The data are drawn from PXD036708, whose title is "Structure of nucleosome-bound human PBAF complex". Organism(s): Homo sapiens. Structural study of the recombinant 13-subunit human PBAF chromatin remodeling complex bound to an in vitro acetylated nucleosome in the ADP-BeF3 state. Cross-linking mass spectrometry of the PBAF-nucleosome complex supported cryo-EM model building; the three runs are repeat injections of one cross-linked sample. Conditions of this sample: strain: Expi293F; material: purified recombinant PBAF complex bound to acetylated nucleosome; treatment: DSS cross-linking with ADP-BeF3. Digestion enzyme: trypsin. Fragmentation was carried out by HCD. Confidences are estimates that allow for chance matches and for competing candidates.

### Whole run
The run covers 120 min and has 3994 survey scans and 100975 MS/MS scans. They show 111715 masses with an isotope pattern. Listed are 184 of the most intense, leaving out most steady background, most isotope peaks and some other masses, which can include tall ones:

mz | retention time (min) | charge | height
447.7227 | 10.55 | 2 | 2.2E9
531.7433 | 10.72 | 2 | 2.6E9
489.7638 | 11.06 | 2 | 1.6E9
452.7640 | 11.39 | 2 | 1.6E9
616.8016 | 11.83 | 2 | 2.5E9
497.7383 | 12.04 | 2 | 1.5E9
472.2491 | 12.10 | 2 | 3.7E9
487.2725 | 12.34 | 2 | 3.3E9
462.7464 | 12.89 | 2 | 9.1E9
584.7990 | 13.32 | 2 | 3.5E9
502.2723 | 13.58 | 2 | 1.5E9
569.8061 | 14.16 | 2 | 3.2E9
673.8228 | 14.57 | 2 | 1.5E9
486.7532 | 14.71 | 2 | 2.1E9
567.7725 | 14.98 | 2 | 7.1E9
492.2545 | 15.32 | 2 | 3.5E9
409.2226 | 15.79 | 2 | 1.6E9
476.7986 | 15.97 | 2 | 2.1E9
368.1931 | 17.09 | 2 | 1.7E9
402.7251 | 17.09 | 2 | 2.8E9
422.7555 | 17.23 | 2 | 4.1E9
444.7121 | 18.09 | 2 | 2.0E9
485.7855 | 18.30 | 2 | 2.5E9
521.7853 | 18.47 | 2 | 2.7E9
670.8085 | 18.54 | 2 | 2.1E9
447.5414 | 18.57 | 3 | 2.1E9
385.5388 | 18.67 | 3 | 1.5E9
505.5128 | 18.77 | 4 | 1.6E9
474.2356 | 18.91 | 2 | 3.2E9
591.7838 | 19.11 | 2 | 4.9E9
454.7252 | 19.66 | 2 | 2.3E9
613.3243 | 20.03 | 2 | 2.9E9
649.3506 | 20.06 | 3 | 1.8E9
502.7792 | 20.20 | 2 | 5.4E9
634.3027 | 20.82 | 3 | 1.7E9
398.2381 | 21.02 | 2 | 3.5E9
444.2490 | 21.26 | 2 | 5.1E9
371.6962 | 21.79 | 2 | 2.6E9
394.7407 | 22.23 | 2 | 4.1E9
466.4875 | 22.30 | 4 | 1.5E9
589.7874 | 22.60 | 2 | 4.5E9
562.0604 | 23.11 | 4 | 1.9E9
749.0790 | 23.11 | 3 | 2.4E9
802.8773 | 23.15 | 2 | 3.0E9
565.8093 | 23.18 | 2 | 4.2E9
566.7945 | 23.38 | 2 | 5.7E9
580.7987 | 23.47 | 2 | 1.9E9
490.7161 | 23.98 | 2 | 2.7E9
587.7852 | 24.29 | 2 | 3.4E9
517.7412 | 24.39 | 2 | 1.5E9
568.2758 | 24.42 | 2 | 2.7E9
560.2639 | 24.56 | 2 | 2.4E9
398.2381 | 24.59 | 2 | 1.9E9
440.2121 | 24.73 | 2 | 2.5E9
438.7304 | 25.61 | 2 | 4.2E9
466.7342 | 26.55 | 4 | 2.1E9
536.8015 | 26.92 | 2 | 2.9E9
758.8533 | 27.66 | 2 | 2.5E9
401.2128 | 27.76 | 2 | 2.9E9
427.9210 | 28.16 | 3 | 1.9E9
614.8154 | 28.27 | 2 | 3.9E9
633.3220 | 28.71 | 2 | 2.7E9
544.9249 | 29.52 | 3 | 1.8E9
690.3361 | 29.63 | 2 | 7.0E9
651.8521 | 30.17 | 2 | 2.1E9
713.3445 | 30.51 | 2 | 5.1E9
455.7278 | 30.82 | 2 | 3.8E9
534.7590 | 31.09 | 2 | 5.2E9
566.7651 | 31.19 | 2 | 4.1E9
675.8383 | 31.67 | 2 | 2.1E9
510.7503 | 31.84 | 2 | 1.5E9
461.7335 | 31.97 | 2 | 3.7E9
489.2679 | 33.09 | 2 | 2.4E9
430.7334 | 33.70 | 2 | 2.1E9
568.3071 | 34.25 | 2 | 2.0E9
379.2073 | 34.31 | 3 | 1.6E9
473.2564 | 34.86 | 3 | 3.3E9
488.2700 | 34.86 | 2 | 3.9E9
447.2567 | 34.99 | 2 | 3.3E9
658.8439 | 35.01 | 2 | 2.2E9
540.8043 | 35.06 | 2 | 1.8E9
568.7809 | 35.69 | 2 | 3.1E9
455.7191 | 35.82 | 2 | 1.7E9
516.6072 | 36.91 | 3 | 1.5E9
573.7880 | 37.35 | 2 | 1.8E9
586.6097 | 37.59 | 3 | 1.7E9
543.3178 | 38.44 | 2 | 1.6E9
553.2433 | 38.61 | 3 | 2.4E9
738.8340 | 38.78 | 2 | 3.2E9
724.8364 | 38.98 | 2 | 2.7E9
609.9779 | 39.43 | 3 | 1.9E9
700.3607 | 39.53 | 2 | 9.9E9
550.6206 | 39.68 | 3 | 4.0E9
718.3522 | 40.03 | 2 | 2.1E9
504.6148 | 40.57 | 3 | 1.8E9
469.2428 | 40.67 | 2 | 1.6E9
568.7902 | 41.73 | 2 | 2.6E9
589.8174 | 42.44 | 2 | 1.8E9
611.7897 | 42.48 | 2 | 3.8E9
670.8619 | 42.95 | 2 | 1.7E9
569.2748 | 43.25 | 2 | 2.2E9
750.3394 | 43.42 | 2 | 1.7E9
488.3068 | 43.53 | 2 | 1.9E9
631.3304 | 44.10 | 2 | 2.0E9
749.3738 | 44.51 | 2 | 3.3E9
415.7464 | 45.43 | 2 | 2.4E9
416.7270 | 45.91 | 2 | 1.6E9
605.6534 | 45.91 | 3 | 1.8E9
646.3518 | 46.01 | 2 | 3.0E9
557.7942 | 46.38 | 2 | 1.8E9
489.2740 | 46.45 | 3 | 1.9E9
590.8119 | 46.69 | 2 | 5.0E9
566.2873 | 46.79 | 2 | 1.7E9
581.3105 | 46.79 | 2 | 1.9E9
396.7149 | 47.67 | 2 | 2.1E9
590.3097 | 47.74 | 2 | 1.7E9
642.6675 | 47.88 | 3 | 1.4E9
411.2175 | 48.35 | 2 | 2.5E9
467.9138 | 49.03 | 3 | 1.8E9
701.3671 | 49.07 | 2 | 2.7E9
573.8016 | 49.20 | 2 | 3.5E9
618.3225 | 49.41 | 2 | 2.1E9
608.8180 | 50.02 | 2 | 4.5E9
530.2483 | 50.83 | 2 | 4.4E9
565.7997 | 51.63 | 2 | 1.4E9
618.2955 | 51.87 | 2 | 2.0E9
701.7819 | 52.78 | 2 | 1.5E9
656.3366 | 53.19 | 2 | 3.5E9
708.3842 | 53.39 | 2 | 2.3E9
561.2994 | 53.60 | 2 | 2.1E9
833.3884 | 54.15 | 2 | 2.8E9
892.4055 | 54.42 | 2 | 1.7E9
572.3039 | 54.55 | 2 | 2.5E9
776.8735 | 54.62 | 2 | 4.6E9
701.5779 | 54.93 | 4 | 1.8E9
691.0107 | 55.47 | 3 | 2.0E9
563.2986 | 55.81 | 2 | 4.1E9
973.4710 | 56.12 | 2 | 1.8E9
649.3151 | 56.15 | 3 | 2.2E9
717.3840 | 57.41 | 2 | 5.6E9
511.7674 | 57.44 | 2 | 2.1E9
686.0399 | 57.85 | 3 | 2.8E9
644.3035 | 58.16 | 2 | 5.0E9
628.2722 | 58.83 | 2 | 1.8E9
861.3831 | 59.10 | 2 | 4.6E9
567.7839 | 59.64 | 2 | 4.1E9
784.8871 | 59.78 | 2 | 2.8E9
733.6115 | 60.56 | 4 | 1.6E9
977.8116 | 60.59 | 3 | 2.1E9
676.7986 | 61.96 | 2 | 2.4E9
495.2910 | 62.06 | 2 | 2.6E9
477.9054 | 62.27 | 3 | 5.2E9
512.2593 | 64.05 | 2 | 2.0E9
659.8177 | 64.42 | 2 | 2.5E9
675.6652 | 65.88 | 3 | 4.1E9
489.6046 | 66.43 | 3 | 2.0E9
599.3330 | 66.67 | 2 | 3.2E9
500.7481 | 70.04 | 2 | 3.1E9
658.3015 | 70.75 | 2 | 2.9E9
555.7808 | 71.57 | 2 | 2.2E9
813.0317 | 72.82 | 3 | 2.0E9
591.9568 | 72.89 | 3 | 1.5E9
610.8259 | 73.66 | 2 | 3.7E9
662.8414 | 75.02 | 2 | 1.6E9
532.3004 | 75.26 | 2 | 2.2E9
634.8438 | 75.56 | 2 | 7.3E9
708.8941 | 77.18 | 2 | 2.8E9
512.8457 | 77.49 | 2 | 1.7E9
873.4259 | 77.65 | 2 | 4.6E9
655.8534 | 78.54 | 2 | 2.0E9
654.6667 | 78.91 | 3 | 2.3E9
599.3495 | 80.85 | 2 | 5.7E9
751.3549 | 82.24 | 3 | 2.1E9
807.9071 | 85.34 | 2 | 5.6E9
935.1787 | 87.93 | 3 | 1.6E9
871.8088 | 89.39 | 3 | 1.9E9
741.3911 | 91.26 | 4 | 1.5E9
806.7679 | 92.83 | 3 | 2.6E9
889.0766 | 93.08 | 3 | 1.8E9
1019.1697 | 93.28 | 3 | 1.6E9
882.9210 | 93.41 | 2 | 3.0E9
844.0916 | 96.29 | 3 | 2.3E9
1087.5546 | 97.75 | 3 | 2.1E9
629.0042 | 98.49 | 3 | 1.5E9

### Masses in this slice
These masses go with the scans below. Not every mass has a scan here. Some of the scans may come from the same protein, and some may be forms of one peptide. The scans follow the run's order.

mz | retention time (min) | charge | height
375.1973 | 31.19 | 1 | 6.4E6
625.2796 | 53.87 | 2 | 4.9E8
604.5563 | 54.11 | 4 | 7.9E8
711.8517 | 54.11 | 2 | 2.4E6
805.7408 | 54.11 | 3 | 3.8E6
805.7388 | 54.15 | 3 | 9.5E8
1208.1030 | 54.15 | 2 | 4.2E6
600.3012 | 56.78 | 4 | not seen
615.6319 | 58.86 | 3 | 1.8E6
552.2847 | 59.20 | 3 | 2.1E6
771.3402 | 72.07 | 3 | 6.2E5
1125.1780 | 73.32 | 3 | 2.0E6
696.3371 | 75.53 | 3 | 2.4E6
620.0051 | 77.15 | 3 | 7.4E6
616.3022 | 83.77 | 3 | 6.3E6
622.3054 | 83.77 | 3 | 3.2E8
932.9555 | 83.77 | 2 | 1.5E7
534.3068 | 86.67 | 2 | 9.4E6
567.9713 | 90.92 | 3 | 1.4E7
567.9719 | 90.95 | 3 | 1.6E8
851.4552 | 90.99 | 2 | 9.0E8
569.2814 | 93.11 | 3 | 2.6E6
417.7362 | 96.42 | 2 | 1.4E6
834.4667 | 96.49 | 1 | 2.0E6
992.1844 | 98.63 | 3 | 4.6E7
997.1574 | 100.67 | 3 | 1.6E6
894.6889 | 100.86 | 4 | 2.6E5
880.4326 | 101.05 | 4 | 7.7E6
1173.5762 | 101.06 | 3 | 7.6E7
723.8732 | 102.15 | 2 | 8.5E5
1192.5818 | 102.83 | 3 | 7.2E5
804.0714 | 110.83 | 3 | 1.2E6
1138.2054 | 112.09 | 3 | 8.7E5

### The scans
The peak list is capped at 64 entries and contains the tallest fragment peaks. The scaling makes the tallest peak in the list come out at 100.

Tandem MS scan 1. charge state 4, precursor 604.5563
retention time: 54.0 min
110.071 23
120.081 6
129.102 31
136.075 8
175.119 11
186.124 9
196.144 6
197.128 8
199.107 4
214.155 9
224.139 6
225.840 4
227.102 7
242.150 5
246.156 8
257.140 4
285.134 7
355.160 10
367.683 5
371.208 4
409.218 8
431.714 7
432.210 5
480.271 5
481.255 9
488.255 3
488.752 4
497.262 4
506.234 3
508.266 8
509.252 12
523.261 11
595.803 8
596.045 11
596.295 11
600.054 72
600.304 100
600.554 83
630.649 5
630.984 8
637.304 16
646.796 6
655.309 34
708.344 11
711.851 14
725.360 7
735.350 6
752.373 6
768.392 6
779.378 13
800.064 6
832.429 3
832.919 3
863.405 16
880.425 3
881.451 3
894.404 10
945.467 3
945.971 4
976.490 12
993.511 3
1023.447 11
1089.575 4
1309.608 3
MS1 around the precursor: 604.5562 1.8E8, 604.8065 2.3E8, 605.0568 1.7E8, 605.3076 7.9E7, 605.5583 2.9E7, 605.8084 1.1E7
Suggested sequence: QLFHPEQLITGKEDAANNYAR [almost certain, 99%]
Ions assigned:
110.071,imm(H)
120.081,imm(F)
136.075,imm(Y)
175.119,y1
186.124,internal GK
199.107,internal PE-CO
214.155,a2
224.139,b2-H2O
227.102,internal PE
242.150,b2
246.156,y2
257.140,internal FH-CO
285.134,internal FH
355.160,internal PEQ
367.683,b6-H2O++
371.208,b3-H2O
409.218,y3
431.714,b7-H2O++
432.210,b7-NH3++
488.255,b8-H2O++
488.752,b8-NH3++
497.262,b8++
506.234,y4-NH3
508.266,b4-H2O
509.252,b4-NH3
523.261,y4
600.054,p-H2O++++
600.304,p-NH3++++
600.554,p-NH3++++ 13C
630.649,y17+++
630.984,y17+++ 13C
637.304,y5
646.796,y12-NH3++
655.309,y12++
708.344,y6
711.851,y13++
725.360,y19+++
735.350,b6-NH3
752.373,b6
768.392,y14++
779.378,y7
832.429,y15++
863.405,b7-NH3
880.425,b7
881.451,b16-NH3++
894.404,y8
945.467,y17++
945.971,y17++ 13C
976.490,b8-NH3
993.511,b8
1023.447,y9
1089.575,b9-NH3
1309.608,y12

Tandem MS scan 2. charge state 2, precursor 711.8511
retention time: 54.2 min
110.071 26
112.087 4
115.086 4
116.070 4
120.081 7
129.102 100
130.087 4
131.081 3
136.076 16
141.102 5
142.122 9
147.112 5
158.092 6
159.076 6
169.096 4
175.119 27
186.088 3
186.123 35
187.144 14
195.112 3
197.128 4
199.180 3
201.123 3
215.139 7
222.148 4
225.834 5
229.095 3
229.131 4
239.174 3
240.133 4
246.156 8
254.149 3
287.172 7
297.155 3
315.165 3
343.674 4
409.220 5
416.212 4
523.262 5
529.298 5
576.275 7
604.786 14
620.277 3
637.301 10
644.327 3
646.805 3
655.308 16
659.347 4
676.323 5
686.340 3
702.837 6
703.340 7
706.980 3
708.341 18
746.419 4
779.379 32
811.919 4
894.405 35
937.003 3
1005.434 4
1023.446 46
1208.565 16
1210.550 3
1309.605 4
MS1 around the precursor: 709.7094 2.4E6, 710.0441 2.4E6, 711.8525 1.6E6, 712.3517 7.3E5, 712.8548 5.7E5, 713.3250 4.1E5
Compared with scan 1, this peptide measures about 992.51 Da lighter. The two peak together, so the shorter may have broken off the longer in the ion source. Shared peaks include scan 1's y4, y5, y6, y7, y8, y9, y12 and y12++.
Suggested sequence: ITGKEDAANNYAR [almost certain, 99%]
Ions assigned:
112.087,imm(R-NH3)
131.081,internal TG-CO
136.076,imm(Y)
158.092,y1-NH3
159.076,internal TG
175.119,y1
186.088,internal AN
186.123,internal GK
187.144,a2
197.128,b2-H2O
215.139,b2
229.095,internal NN
229.131,y2-NH3
246.156,y2
254.149,b3-H2O
287.172,internal TGK
297.155,internal GKE-H2O
315.165,internal GKE
409.220,y3
416.212,internal TGKE
523.262,y4
529.298,b5
576.275,y10++
604.786,y11++
620.277,y5-NH3
637.301,y5
644.327,b6
655.308,y12++
703.340,p-NH3++
708.341,y6
779.379,y7
894.405,y8
1005.434,y9-H2O
1023.446,y9
1208.565,y11
1309.605,y12

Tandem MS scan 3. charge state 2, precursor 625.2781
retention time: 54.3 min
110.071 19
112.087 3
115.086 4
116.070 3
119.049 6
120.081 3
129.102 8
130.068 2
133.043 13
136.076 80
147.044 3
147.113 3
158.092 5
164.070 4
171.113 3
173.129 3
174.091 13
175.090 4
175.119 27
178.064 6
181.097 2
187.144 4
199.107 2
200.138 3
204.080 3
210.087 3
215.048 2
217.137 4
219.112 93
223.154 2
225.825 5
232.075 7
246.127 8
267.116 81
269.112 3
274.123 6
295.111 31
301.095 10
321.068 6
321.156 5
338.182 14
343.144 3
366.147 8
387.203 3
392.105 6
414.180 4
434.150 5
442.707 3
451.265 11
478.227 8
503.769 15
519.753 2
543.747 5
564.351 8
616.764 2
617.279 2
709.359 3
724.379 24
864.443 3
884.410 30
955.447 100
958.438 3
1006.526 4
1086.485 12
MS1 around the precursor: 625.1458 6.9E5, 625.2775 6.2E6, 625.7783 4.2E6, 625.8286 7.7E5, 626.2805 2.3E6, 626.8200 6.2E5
Suggested sequence: YMAC[Carbamidomethyl]C[Carbamidomethyl]LLYR [almost certain, 99%]
Ions assigned:
112.087,imm(R-NH3)
133.043,imm(C(cam))
136.076,imm(Y)
158.092,y1-NH3
175.119,y1
204.080,internal AC[Carbamidomethyl]-CO
232.075,internal AC[Carbamidomethyl]
246.127,internal C[Carbamidomethyl]L-CO
267.116,a2
274.123,internal C[Carbamidomethyl]L
295.111,b2
321.068,internal C[Carbamidomethyl]C[Carbamidomethyl]
321.156,y2-NH3
338.182,y2
366.147,b3
387.203,internal C[Carbamidomethyl]LL
392.105,internal AC[Carbamidomethyl]C[Carbamidomethyl]
434.150,internal C[Carbamidomethyl]C[Carbamidomethyl]L
442.707,y6++
451.265,y3
478.227,y7++
543.747,y8++
564.351,y4
616.764,p-NH3++
724.379,y5
884.410,y6
955.447,y7
1086.485,y8

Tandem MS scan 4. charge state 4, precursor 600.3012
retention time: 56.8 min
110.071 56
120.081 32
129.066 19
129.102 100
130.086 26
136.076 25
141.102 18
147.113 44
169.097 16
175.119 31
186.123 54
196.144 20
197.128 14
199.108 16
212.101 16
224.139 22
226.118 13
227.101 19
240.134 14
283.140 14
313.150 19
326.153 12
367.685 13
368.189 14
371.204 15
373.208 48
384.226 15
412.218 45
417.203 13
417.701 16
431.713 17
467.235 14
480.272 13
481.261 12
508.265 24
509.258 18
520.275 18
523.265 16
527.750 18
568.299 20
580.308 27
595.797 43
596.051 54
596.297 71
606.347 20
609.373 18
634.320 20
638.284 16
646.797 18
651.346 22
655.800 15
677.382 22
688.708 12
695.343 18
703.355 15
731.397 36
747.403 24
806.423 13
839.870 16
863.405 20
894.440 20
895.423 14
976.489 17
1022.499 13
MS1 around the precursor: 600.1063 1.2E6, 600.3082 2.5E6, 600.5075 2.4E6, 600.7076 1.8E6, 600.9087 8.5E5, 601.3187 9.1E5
Suggested sequence: QLFHPEQLITGKEDAAN[Ammonia-loss]NYAR [less likely, 30%]
Ions assigned:
110.071,imm(H)
120.081,imm(F)
136.076,imm(Y)
175.119,y1
224.139,b2-H2O
367.685,b6-H2O++
371.204,b3-H2O
431.713,b7-H2O++
508.265,b4-H2O
509.258,b4-NH3
523.265,y4
595.797,p-H2O++++
596.051,p-NH3++++
596.297,p-NH3++++ 13C
638.284,y12-NH3++
646.797,y12++
863.405,b7-NH3
976.489,b8-NH3

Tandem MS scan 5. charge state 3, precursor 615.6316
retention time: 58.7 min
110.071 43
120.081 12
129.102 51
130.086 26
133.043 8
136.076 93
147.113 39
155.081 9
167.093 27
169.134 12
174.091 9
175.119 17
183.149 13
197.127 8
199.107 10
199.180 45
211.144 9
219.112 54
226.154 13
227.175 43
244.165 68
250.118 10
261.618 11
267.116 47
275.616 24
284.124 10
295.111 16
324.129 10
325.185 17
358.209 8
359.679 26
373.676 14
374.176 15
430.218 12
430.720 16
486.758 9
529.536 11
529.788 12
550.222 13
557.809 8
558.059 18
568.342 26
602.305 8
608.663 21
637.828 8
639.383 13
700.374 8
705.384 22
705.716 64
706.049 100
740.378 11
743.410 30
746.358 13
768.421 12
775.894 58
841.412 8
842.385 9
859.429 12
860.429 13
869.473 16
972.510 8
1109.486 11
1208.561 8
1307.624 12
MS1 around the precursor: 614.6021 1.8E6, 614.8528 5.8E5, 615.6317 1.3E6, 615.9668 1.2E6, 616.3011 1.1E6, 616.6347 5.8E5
Compared with scan 3, the neutral mass is about 595.33 Da heavier. Recurring here: that scan's b2. Moved by the same mass, divided by the ion's charge: scan 3's y6++ to 740.378 (y12++ here), y7++ to 775.894 (y13++ here), y8++ to 841.412 (y14++ here).
Suggested sequence: YMAC[Carbamidomethyl]C[Carbamidomethyl]LLYRGDVVPK [highly likely, 90%]
Ions assigned:
129.102,y1-H2O
130.086,y1-NH3
133.043,imm(C(cam))
136.076,imm(Y)
147.113,y1
226.154,y2-H2O
244.165,y2
267.116,a2
295.111,b2
740.378,y12++
775.894,y13++
841.412,y14++

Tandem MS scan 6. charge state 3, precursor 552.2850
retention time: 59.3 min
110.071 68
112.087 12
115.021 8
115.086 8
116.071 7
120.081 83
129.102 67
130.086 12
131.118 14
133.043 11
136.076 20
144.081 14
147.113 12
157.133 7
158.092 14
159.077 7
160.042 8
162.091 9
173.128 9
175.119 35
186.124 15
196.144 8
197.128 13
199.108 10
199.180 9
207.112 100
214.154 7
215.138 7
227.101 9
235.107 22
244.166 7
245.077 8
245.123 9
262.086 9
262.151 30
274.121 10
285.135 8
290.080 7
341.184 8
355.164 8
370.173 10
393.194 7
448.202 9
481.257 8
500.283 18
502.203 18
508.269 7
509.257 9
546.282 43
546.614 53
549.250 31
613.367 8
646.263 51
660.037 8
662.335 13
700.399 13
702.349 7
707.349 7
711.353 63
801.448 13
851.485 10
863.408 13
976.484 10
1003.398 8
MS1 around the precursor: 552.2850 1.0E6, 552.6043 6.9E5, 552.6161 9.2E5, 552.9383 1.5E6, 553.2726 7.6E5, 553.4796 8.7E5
Suggested sequence: QLFHPEQLITGKED [about even, 40%]; alternatively QIFHPEQLITGKED [about even, 40%]
Ions assigned, taking the likeliest candidate:
110.071,imm(H)
120.081,imm(F)
214.154,a2
245.077,y2-H2O
448.202,y4
508.269,b4-H2O
509.257,b4-NH3
546.282,p-H2O+++
546.614,p-NH3+++
549.250,y5
662.335,y6
707.349,y12++
863.408,b7-NH3
976.484,b8-NH3

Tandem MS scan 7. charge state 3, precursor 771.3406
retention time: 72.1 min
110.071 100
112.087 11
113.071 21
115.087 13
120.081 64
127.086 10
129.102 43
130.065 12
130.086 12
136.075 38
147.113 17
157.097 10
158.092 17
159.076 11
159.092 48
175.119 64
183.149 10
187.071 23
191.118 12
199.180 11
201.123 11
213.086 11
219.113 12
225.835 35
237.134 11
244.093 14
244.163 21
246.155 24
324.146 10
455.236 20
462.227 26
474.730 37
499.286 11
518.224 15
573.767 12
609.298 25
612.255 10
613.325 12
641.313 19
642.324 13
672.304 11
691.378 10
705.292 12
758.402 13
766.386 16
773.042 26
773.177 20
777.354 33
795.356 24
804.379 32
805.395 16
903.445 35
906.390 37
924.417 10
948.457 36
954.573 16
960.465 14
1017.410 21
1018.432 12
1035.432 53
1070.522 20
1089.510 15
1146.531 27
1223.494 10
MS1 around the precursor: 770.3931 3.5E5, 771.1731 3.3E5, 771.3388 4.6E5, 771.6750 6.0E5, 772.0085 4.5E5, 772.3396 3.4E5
Suggested sequence: AFVHWYVGEGMEE[Dehydrated]GEFSEAR [about even, 50%]; alternatively AFVHWYVGEGMEEGE[Dehydrated]FSEAR [less likely, 30%]; alternatively AFVHWYVGEGME[Dehydrated]EGEFSEAR [less likely, 10%]
Ions assigned, taking the likeliest candidate:
110.071,imm(H)
112.087,imm(R-NH3)
120.081,imm(F)
129.102,internal VG-CO
136.075,imm(Y)
157.097,internal VG
158.092,y1-NH3
159.076,internal GE-CO
159.092,imm(W)
175.119,y1
187.071,internal GE
191.118,a2
219.113,b2
237.134,internal VH
244.093,internal GEG
246.155,y2
324.146,internal HW
455.236,b4
462.227,y4
518.224,y9++
573.767,b10++
609.298,y5
612.255,y11++
613.325,a5
641.313,b5
705.292,y13++
777.354,y7-H2O
795.356,y7
804.379,b6
903.445,b7
906.390,y8
960.465,b8
1017.410,y9-H2O
1035.432,y9
1089.510,b9
1146.531,b10
1223.494,y11

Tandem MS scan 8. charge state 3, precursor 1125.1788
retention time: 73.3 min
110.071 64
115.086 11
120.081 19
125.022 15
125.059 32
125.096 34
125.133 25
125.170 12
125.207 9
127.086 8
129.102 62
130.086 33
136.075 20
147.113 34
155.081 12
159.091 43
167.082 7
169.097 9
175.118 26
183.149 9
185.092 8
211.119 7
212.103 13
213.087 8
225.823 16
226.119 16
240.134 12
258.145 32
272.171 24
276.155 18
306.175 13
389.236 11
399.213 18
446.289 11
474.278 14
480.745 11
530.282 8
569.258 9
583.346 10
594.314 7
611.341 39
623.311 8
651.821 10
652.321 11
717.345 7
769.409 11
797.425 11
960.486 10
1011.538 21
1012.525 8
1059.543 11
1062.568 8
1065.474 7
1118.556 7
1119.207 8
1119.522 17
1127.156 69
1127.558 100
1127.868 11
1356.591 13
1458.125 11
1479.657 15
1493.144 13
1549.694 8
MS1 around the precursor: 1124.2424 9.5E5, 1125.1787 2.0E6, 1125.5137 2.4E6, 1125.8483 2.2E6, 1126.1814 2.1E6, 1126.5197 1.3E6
Suggested sequence: RAFVHWYVGEGMEEGEFSEAREDMAALEK [highly likely, 90%]
Ions assigned:
110.071,imm(H)
120.081,imm(F)
129.102,y1-H2O
130.086,y1-NH3
136.075,imm(Y)
147.113,y1
159.091,imm(W)
211.119,b2-NH3
258.145,y2-H2O
276.155,y2
306.175,b5++
389.236,y3
399.213,b6++
446.289,a4
474.278,b4
480.745,b7++
530.282,b8++
583.346,a5
594.314,b5-NH3
611.341,b5
623.311,b10++
651.821,b11++
652.321,b11++ 13C
717.345,b12++
797.425,b6
960.486,b7
1059.543,b8
1119.522,p-NH3+++
1356.591,b23++
1479.657,y13-NH3
1493.144,b26++
1549.694,b27++

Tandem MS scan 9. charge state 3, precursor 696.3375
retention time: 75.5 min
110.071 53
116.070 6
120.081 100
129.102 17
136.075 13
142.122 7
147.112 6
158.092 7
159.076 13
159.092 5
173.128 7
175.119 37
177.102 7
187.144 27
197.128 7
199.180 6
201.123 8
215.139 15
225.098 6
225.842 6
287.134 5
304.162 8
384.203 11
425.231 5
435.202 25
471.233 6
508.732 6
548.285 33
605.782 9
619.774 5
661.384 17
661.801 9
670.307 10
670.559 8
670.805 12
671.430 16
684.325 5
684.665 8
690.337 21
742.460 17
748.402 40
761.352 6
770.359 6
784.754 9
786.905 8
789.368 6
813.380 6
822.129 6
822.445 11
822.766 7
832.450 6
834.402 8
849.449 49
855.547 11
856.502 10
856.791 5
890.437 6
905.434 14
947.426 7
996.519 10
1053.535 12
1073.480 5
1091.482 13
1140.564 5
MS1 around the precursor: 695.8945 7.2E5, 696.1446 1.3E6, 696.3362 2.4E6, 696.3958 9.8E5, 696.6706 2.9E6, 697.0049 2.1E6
Suggested sequence: VFHSFGGGTGSGFTSLLMER [almost certain, 99%]
Ions assigned:
110.071,imm(H)
120.081,imm(F)
158.092,y1-NH3
159.076,internal GT
173.128,internal SL-CO
175.119,y1
201.123,internal SL
225.098,internal HS
287.134,y2-NH3
304.162,y2
384.203,b3
425.231,y7++
435.202,y3
471.233,b4
508.732,b11-H2O++
548.285,y4
619.774,b13++
670.307,b14++
670.805,b14++ 13C
690.337,p-H2O+++
748.402,y6
761.352,b16-H2O++
770.359,b16++
789.368,b8
849.449,y7
947.426,b10
996.519,y8
1053.535,y9
1073.480,b12-H2O
1091.482,b12
1140.564,y10

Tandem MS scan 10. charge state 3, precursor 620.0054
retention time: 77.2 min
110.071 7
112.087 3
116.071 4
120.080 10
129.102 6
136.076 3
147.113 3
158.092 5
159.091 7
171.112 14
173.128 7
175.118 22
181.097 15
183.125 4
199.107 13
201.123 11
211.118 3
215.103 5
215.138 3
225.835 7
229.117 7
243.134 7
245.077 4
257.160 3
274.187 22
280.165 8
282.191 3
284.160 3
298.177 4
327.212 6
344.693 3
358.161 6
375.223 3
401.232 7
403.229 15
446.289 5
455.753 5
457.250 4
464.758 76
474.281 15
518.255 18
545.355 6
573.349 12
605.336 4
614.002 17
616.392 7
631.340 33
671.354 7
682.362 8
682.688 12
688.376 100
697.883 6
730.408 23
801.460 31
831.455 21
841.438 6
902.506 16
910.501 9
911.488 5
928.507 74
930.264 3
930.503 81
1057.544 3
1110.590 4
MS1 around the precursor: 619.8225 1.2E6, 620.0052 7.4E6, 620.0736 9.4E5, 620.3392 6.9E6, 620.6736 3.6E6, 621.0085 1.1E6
Suggested sequence: RAVFVDLEPTVIDEVR [almost certain, 99%]
Ions assigned:
112.087,imm(R-NH3)
120.080,imm(F)
158.092,y1-NH3
171.112,internal AV
173.128,internal TV-CO
175.118,y1
181.097,internal PT-H2O
199.107,internal PT
201.123,internal TV
211.118,b2-NH3
215.103,internal VD
215.138,internal LE-CO
229.117,internal DL
243.134,internal LE
245.077,internal DE
257.160,y2-NH3
274.187,y2
280.165,internal PTV-H2O
298.177,internal PTV
327.212,b3
344.693,b6++
358.161,internal DLE
401.232,b7++
403.229,y3
446.289,a4
455.753,y8-H2O++
457.250,b4-NH3
464.758,y8++
474.281,b4
518.255,y4
545.355,a5
573.349,b5
605.336,b11-H2O++
614.002,p-H2O+++
631.340,y5
671.354,b6-NH3
688.376,b6
730.408,y6
801.460,b7
831.455,y7
902.506,a8
910.501,y8-H2O
911.488,y8-NH3
928.507,y8
930.503,b8
1057.544,y9
1110.590,b10-H2O

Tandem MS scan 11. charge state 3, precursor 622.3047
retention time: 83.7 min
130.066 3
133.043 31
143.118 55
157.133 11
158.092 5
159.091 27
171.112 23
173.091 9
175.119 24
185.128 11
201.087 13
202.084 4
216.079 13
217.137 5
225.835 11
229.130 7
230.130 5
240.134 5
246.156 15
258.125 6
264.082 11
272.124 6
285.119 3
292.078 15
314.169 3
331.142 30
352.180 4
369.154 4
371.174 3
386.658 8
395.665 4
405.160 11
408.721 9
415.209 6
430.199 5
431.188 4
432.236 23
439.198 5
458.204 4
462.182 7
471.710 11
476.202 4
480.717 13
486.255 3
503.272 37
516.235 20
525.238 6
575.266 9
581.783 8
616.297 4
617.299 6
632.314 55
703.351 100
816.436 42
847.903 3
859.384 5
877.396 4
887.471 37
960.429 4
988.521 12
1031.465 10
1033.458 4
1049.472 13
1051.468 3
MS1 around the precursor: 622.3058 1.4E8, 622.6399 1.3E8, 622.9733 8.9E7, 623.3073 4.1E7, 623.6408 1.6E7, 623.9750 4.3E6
Suggested sequence: AVC[Carbamidomethyl]MLSNTTAIAEAWAR [almost certain, 99%]
Ions assigned:
133.043,imm(C(cam))
143.118,a2
157.133,internal AI-CO
158.092,y1-NH3
159.091,imm(W)
171.112,b2
173.091,internal TA
175.119,y1
185.128,internal AI
201.087,internal AE
202.084,internal SN
229.130,y2-NH3
230.130,internal AW-CO
246.156,y2
258.125,internal AW
264.082,internal C[Carbamidomethyl]M-CO
272.124,internal AEA
292.078,internal C[Carbamidomethyl]M
314.169,internal IAE
331.142,b3
352.180,y6++
405.160,internal C[Carbamidomethyl]ML
408.721,y7++
415.209,y3-NH3
432.236,y3
458.204,internal AEAW
462.182,b4
503.272,y4
575.266,b5
616.297,p-H2O+++
632.314,y5
703.351,y6
816.436,y7
847.903,y15++
859.384,b8-H2O
877.396,b8
887.471,y8
960.429,b9-H2O
988.521,y9
1031.465,b10-H2O
1049.472,b10

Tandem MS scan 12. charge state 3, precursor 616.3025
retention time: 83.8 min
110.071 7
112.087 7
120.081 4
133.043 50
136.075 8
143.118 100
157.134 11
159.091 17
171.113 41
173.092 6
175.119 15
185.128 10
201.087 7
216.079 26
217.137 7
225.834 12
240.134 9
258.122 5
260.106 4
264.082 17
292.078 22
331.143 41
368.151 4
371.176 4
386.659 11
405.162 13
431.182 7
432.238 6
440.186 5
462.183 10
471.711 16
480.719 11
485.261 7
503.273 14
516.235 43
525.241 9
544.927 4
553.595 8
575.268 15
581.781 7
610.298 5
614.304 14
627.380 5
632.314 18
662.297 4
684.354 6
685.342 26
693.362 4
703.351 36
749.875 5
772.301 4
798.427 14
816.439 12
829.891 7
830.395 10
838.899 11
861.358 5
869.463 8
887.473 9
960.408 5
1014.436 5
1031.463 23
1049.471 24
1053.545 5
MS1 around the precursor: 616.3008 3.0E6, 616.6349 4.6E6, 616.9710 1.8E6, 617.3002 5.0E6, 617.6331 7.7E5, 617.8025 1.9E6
Suggested sequence: unassigned

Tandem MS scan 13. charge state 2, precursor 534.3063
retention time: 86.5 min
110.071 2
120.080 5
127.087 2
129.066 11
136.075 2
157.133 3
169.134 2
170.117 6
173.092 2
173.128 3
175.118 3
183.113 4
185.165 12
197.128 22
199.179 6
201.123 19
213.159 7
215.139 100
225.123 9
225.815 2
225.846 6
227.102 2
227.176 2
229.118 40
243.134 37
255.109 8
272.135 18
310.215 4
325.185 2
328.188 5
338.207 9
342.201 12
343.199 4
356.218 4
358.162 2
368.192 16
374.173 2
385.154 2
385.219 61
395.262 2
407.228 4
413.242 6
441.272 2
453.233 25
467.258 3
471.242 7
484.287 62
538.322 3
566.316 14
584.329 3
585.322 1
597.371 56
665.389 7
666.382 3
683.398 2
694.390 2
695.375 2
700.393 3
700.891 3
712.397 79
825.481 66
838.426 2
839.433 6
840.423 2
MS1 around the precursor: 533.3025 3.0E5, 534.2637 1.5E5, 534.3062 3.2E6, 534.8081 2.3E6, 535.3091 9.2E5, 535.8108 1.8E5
Suggested sequence: EIIDLVLD[Dehydrated]R [highly likely, 90%]
Ions assigned:
175.118,y1
185.165,internal LV-CO
199.179,internal II-CO
201.123,internal ID-CO
213.159,internal LV
215.139,a2
225.123,b2-H2O
227.176,internal II
229.118,internal ID
243.134,b2
255.109,y2-NH3
272.135,y2
328.188,internal DLV
338.207,b3-H2O
342.201,internal IID
356.218,b3
368.192,y3-NH3
385.219,y3
413.242,y7++
441.272,internal IDLV
453.233,b4-H2O
467.258,y4-NH3
471.242,b4
484.287,y4
566.316,b5-H2O
584.329,b5
597.371,y5
665.389,b6-H2O
683.398,b6
694.390,y6-H2O
695.375,y6-NH3
712.397,y6
825.481,y7

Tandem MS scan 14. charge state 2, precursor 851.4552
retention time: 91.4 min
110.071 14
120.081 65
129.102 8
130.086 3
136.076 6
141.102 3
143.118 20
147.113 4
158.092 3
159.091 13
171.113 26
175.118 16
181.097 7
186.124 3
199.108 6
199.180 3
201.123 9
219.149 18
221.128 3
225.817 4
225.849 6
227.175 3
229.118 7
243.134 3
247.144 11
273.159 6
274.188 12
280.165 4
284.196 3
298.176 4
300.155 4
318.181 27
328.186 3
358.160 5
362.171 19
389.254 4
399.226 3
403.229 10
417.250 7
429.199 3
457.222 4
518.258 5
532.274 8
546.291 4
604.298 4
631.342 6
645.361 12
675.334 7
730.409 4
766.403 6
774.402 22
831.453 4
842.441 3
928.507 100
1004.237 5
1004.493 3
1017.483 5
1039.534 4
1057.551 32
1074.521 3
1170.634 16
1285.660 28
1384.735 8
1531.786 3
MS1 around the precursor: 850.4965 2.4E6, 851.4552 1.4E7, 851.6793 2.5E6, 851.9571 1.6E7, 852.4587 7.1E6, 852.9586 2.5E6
Relative to scan 10, this peptide measures about 156.10 Da lighter. The peaks in common include scan 10's y2, y3, y4, y5, y6, y7, y8 and y9. Moved by the same mass: that scan's b3 to 171.113 (b2 here), b4 to 318.181 (b3 here), b5 to 417.250 (b4 here), b6 to 532.274 (b5 here), b7 to 645.361 (b6 here).
Suggested sequence: AVFVDLEPTVIDEVR [almost certain, 99%]
Ions assigned:
120.081,imm(F)
143.118,a2
158.092,y1-NH3
171.113,b2
175.118,y1
181.097,internal PT-H2O
199.108,internal PT
201.123,internal TV
219.149,internal VF-CO
229.118,internal DL
243.134,internal LE
247.144,internal VF
274.188,y2
280.165,internal PTV-H2O
298.176,internal PTV
318.181,b3
328.186,internal VDL
358.160,internal DLE
362.171,internal FVD
389.254,a4
403.229,y3
417.250,b4
518.258,y4
532.274,b5
631.342,y5
645.361,b6
730.409,y6
766.403,y13++
774.402,b7
831.453,y7
842.441,p-H2O++
928.507,y8
1039.534,y9-H2O
1057.551,y9
1170.634,y10
1285.660,y11
1384.735,y12
1531.786,y13

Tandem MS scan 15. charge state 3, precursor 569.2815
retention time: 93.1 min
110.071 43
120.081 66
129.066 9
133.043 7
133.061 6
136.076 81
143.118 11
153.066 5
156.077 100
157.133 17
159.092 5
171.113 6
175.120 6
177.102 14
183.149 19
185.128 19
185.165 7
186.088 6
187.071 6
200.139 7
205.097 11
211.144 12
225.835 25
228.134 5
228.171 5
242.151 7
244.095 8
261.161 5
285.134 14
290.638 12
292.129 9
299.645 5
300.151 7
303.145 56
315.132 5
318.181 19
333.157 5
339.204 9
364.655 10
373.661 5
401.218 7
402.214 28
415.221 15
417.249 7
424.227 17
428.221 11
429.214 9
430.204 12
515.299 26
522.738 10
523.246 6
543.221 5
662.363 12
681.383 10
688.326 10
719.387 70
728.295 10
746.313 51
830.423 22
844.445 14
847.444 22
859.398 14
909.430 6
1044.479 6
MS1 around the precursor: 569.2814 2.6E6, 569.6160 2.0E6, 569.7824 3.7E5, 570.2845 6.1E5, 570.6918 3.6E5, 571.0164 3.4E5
Suggested sequence: LADQC[Carbamidomethyl]TGLQGFLVFH [almost certain, 99%]
Ions assigned:
110.071,imm(H)
120.081,imm(F)
133.043,imm(C(cam))
143.118,internal GL-CO
156.077,y1
157.133,a2
171.113,internal GL
177.102,internal GF-CO
185.128,b2
186.088,internal QG
187.071,internal AD
205.097,internal GF
242.151,internal LQ
261.161,internal FL
285.134,y2-H2O
303.145,y2
315.132,internal ADQ
318.181,internal GFL
333.157,internal QGF
402.214,y3
417.249,internal GFLV
424.227,y7++
515.299,y4
662.363,y5
719.387,y6
746.313,b7
830.423,y7-NH3
847.444,y7
859.398,b8
1044.479,b10

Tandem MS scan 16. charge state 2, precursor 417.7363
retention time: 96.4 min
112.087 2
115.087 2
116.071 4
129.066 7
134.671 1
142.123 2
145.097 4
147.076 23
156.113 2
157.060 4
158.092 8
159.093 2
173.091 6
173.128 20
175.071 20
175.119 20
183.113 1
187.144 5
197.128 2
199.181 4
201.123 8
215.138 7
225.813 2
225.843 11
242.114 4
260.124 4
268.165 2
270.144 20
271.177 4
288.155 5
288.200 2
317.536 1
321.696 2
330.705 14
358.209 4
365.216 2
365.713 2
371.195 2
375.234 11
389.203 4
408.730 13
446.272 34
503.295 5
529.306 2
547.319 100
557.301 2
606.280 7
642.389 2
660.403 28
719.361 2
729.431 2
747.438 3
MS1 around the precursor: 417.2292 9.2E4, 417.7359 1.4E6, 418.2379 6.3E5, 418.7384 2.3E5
Suggested sequence: SSITASLR [almost certain, 99%]
Ions assigned:
112.087,imm(R-NH3)
145.097,internal TA-CO
147.076,a2
157.060,b2-H2O
158.092,y1-NH3
173.091,internal TA
173.128,internal SI-CO
175.071,b2
175.119,y1
183.113,internal SI-H2O
187.144,internal IT-CO
197.128,internal IT-H2O
201.123,internal SI
215.138,internal IT
242.114,internal TAS-H2O
260.124,internal TAS
270.144,b3-H2O
271.177,y2-NH3
288.155,b3
288.200,y2
330.705,y6++
358.209,y3-NH3
365.216,y7-H2O++
371.195,b4-H2O
375.234,y3
389.203,b4
408.730,p-H2O++
446.272,y4
529.306,y5-H2O
547.319,y5
642.389,y6-H2O
660.403,y6
729.431,y7-H2O
747.438,y7

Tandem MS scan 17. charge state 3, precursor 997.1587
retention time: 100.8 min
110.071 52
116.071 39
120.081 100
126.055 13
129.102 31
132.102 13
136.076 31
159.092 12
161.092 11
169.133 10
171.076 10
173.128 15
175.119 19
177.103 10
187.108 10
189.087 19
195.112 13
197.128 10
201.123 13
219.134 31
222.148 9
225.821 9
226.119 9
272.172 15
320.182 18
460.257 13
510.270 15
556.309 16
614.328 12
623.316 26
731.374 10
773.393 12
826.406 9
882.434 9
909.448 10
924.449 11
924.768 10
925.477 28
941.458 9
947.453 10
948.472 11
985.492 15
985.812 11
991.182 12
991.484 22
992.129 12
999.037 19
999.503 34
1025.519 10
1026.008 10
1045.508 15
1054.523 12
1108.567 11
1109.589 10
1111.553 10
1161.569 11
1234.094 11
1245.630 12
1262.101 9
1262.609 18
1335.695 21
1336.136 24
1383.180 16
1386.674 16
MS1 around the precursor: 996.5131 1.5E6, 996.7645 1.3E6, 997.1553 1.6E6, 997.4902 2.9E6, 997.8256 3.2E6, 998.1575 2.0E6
Suggested sequence: KLADQC[Carbamidomethyl]TGLQGFLVFHSFGGGTGSGFTSL [highly likely, 90%]
Ions assigned:
110.071,imm(H)
120.081,imm(F)
132.102,y1
201.123,y2-H2O
219.134,y2
320.182,y3
556.309,b5
909.448,y18++
991.484,p-NH3+++
1025.519,b18++
1045.508,b19-NH3++
1161.569,b22++
1262.101,b25++
1262.609,b25++ 13C

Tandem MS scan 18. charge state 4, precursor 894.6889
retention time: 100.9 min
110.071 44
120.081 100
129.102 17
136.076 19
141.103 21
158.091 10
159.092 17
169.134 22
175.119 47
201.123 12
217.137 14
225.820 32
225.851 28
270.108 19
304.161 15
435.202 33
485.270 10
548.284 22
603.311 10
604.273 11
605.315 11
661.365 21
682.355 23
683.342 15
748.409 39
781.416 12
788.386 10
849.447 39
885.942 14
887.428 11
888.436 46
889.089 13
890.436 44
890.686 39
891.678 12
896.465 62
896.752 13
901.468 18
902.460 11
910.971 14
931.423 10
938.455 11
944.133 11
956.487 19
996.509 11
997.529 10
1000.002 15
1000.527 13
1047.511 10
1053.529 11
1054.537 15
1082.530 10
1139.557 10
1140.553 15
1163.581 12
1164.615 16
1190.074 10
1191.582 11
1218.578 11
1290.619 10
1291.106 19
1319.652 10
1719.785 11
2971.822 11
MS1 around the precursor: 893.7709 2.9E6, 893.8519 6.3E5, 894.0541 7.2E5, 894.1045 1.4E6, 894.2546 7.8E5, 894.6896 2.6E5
Suggested sequence: KLAD[Carbamidomethyl]QC[Carbamidomethyl]TGLQGFLVFHSFGGGTGSGFTSLLMER [less likely, 35%]; alternatively [Carbamidomethyl]-KLADQC[Carbamidomethyl]TGLQGFLVFHSFGGGTGSGFTSLLMER [less likely, 25%]; alternatively K[Carbamidomethyl]LADQC[Carbamidomethyl]TGLQGFLVFHSFGGGTGSGFTSLLMER [less likely, 10%]
Ions assigned, taking the likeliest candidate:
110.071,imm(H)
120.081,imm(F)
158.091,y1-NH3
175.119,y1
201.123,internal SL
304.161,y2
435.202,y3
485.270,b4
548.284,y4
661.365,y5
748.409,y6
849.447,y7
890.436,p-NH3++++
890.686,p-NH3++++ 13C
901.468,y26+++
931.423,b8
996.509,y8
1053.529,y9
1054.537,y9 13C
1082.530,b19++
1139.557,b21++
1140.553,y10
1190.074,b22++
1218.578,b23++
1290.619,b25++

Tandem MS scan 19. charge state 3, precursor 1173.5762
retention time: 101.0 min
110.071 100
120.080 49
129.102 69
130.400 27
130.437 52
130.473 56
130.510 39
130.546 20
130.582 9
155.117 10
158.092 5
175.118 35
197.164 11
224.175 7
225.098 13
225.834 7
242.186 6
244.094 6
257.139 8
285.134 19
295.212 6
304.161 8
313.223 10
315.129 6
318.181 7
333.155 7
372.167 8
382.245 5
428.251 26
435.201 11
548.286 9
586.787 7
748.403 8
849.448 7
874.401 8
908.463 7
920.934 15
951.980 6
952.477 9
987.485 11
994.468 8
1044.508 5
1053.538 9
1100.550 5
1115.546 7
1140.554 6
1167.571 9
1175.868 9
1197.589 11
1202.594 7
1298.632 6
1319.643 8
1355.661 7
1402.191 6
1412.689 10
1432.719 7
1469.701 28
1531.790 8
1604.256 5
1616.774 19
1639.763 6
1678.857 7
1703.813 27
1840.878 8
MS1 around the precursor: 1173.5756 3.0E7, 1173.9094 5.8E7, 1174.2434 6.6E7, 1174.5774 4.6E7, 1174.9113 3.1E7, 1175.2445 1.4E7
Against scan 9, the neutral mass is about 1431.72 Da heavier. Recurring here: that scan's y1, y2, y3, y4, y6, y7 and y9.
Suggested sequence: KLADQC[Carbamidomethyl]TGLQGFLVFHSFGGGTGSGFTSLLMER [almost certain, 99%]
Ions assigned:
110.071,imm(H)
120.080,imm(F)
158.092,y1-NH3
175.118,y1
224.175,b2-H2O
225.098,internal HS
242.186,b2
244.094,internal DQ
257.139,internal FH-CO
285.134,internal FH
295.212,b3-H2O
304.161,y2
313.223,b3
315.129,internal ADQ
318.181,internal GFL
333.155,internal QGF
372.167,internal FHS
428.251,b4
435.201,y3
548.286,y4
586.787,b11++
748.403,y6
849.448,y7
874.401,b8
908.463,b16++
920.934,y18++
951.980,b17++
952.477,b17++ 13C
987.485,b9
994.468,y19++
1053.538,y9
1100.550,y21++
1115.546,b10
1167.571,p-H2O+++
1197.589,y11
1202.594,y23++
1298.632,y12
1319.643,b12
1355.661,y13
1402.191,y27++
1412.689,y14
1432.719,b13
1469.701,y15
1531.790,b14
1616.774,y16
1678.857,b15
1703.813,y17
1840.878,y18

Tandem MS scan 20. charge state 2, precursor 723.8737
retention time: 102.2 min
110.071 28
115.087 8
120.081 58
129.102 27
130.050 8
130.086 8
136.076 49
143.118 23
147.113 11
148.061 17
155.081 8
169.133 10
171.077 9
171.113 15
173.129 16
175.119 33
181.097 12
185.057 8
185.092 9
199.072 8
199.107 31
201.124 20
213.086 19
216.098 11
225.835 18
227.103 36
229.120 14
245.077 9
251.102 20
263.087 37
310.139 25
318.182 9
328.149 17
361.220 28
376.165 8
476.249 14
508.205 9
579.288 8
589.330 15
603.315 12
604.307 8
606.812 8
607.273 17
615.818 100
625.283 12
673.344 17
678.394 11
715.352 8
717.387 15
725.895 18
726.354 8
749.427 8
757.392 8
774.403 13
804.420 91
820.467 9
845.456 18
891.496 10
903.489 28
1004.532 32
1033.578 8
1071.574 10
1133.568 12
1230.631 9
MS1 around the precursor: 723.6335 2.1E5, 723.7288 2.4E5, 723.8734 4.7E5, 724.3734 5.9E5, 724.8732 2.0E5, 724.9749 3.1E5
Compared with scan 14, this peptide measures about 255.16 Da lighter. Recurring here: that scan's b2, b3 and b7. Moved by the same mass: that scan's y3 to 148.061 (y1 here), y4 to 263.087 (y2 here), y8 to 673.344 (y6 here).
Suggested sequence: AVFVDLEPTVIDE [more likely than not, 80%]
Ions assigned:
120.081,imm(F)
130.050,y1-H2O
143.118,a2
148.061,y1
171.113,b2
245.077,y2-H2O
263.087,y2
318.182,b3
673.344,y6
715.352,p-NH3++
774.403,b7
1071.574,b10

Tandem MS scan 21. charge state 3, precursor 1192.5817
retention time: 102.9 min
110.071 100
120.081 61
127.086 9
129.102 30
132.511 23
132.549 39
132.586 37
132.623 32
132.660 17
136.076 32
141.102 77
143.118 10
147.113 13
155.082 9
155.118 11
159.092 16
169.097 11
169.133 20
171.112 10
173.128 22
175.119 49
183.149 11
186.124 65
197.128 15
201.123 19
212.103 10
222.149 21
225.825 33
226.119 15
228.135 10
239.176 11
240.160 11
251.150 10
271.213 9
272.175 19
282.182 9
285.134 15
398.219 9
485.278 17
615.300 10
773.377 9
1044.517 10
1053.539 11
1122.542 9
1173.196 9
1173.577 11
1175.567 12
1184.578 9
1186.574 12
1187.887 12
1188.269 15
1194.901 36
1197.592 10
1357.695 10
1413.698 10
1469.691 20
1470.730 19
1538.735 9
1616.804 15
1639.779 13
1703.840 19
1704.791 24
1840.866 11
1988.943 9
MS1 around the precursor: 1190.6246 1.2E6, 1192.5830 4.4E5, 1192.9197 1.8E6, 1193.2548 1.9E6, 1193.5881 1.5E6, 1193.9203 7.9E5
Suggested sequence: [Carbamidomethyl]-KLADQC[Carbamidomethyl]TGLQGFLVFHSFGGGTGSGFTSLLMER [less likely, 25%]; alternatively K[Carbamidomethyl]LADQC[Carbamidomethyl]TGLQGFLVFHSFGGGTGSGFTSLLMER [less likely, 15%]
Ions assigned, taking the likeliest candidate:
110.071,imm(H)
120.081,imm(F)
141.102,b2-H2O++
175.119,y1
186.124,b1
271.213,a2
282.182,b2-NH3
615.300,b11++
1044.517,b9
1053.539,y9
1186.574,p-H2O+++
1197.592,y11
1469.691,y15
1840.866,y18

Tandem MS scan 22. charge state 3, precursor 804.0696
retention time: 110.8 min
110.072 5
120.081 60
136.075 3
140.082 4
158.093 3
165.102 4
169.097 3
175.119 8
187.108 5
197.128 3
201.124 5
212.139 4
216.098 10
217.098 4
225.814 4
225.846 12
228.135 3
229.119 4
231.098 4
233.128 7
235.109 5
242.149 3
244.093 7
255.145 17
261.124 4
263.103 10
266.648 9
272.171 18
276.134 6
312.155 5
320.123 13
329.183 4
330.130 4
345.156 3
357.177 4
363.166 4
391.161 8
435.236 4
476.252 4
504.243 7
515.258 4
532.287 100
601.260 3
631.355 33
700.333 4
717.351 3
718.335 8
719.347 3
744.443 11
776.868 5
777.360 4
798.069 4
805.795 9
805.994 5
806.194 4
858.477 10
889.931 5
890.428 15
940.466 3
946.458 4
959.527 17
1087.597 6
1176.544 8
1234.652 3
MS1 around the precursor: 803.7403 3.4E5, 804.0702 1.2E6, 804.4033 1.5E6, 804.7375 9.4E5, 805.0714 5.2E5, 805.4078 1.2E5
Suggested sequence: FDGALN[Deamidated]VDLTEFQTNLVPYPR [highly likely, 90%]
Ions assigned:
120.081,imm(F)
136.075,imm(Y)
158.093,y1-NH3
175.119,y1
197.128,internal VP
201.124,internal LN[Deamidated]-CO
216.098,internal TN
228.135,internal NL
229.119,internal LN[Deamidated]
231.098,internal TE
233.128,internal PY-CO
235.109,a2
242.149,internal GAL
244.093,internal DGA
255.145,y2-NH3
261.124,internal PY
263.103,b2
266.648,y4++
272.171,y2
276.134,internal FQ
320.123,b3
329.183,internal TNL
330.130,internal N[Deamidated]VD
357.177,internal DGAL
363.166,a4
391.161,b4
435.236,y3
476.252,a5
504.243,b5
515.258,y4-NH3
532.287,y4
601.260,b6-H2O
631.355,y5
700.333,b7-H2O
718.335,b7
744.443,y6
798.069,p-H2O+++
858.477,y7
946.458,b9
959.527,y8
1087.597,y9
1176.544,b11
1234.652,y10

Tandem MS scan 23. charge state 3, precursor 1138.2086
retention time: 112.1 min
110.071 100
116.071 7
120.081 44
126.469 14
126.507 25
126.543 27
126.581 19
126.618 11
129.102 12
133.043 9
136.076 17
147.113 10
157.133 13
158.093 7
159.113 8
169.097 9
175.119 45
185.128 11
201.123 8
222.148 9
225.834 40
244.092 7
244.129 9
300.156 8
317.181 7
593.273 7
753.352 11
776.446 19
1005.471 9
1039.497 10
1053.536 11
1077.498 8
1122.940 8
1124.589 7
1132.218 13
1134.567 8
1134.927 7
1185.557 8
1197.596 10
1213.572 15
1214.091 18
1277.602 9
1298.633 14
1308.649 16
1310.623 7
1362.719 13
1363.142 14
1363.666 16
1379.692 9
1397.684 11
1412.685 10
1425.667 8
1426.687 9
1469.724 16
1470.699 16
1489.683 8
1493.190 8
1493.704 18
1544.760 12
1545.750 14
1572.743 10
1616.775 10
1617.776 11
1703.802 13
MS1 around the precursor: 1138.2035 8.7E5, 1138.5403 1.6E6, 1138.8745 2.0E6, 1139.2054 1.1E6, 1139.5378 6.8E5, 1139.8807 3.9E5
Suggested sequence: unidentified

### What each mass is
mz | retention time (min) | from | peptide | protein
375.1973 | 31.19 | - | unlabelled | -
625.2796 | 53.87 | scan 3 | YMAC[Carbamidomethyl]C[Carbamidomethyl]LLYR | TUBA1B (or a close relative)
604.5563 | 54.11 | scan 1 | QLFHPEQLITGKEDAANNYAR | TUBA1B (or a close relative)
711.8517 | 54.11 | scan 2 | ITGKEDAANNYAR | TUBA1B (or a close relative)
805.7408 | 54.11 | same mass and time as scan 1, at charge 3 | QLFHPEQLITGKEDAANNYAR | TUBA1B (or a close relative)
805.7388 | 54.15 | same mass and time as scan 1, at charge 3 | QLFHPEQLITGKEDAANNYAR | TUBA1B (or a close relative)
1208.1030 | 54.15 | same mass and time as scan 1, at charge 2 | QLFHPEQLITGKEDAANNYAR | TUBA1B (or a close relative)
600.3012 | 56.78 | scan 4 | QLFHPEQLITGKEDAAN[Ammonia-loss]NYAR (only a guess) | TUBA1B (or a close relative), if the peptide is right
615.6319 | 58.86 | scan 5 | YMAC[Carbamidomethyl]C[Carbamidomethyl]LLYRGDVVPK | TUBA1B (or a close relative)
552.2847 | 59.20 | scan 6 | QLFHPEQLITGKED (I or L uncertain) | TUBA1B (or a close relative)
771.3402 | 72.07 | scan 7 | AFVHWYVGEGMEE[Dehydrated]GEFSEAR (site uncertain) | TUBA1B (or a close relative)
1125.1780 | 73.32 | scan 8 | RAFVHWYVGEGMEEGEFSEAREDMAALEK | TUBA1B (or a close relative)
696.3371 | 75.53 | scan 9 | VFHSFGGGTGSGFTSLLMER | TUBA1B (or a close relative)
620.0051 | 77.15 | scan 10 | RAVFVDLEPTVIDEVR | TUBA1B (or a close relative)
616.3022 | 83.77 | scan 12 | unlabelled | -
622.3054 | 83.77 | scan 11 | AVC[Carbamidomethyl]MLSNTTAIAEAWAR | TUBA1B (or a close relative)
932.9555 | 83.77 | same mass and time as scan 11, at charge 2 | AVC[Carbamidomethyl]MLSNTTAIAEAWAR | TUBA1B (or a close relative)
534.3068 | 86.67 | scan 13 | EIIDLVLD[Dehydrated]R | TUBA1B (or a close relative)
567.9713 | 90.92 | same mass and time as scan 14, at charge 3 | AVFVDLEPTVIDEVR | TUBA1B (or a close relative)
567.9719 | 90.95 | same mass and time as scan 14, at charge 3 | AVFVDLEPTVIDEVR | TUBA1B (or a close relative)
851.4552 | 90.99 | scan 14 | AVFVDLEPTVIDEVR | TUBA1B (or a close relative)
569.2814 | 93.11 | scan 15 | LADQC[Carbamidomethyl]TGLQGFLVFH | TUBA1B (or a close relative)
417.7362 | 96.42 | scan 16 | SSITASLR | TUBA1B (or a close relative)
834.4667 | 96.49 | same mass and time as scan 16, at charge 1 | SSITASLR | TUBA1B (or a close relative)
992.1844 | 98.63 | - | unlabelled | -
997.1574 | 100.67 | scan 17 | KLADQC[Carbamidomethyl]TGLQGFLVFHSFGGGTGSGFTSL | TUBA1B (or a close relative)
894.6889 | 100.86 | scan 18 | KLAD[Carbamidomethyl]QC[Carbamidomethyl]TGLQGFLVFHSFGGGTGSGFTSLLMER (only a guess) | TUBA1B (or a close relative), if the peptide is right
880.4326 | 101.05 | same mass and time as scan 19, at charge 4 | KLADQC[Carbamidomethyl]TGLQGFLVFHSFGGGTGSGFTSLLMER | TUBA1B (or a close relative)
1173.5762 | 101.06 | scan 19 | KLADQC[Carbamidomethyl]TGLQGFLVFHSFGGGTGSGFTSLLMER | TUBA1B (or a close relative)
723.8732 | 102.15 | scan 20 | AVFVDLEPTVIDE (uncertain) | TUBA1B (or a close relative), if the peptide is right
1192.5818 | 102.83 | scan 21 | [Carbamidomethyl]-KLADQC[Carbamidomethyl]TGLQGFLVFHSFGGGTGSGFTSLLMER (only a guess) | TUBA1B (or a close relative), if the peptide is right
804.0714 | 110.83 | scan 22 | FDGALN[Deamidated]VDLTEFQTNLVPYPR | TUBA1B (or a close relative)
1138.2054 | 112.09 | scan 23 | unlabelled | -

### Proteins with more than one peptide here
- Scans 1, 2, 3, 5, 6, 7, 8, 9, 10, 11, 13, 14, 15, 16, 17, 19 and 22: 17 peptides of Tubulin alpha-1B chain (TUBA1B, P68363). These scans cover residues 64-79, 85-105, 113-121, 124-156, 236-264, 312-326, 374-390 and 402-430 of its 451 residues. Each could also come from a close relative. Scans 4, 18, 20 and 21 may belong here too.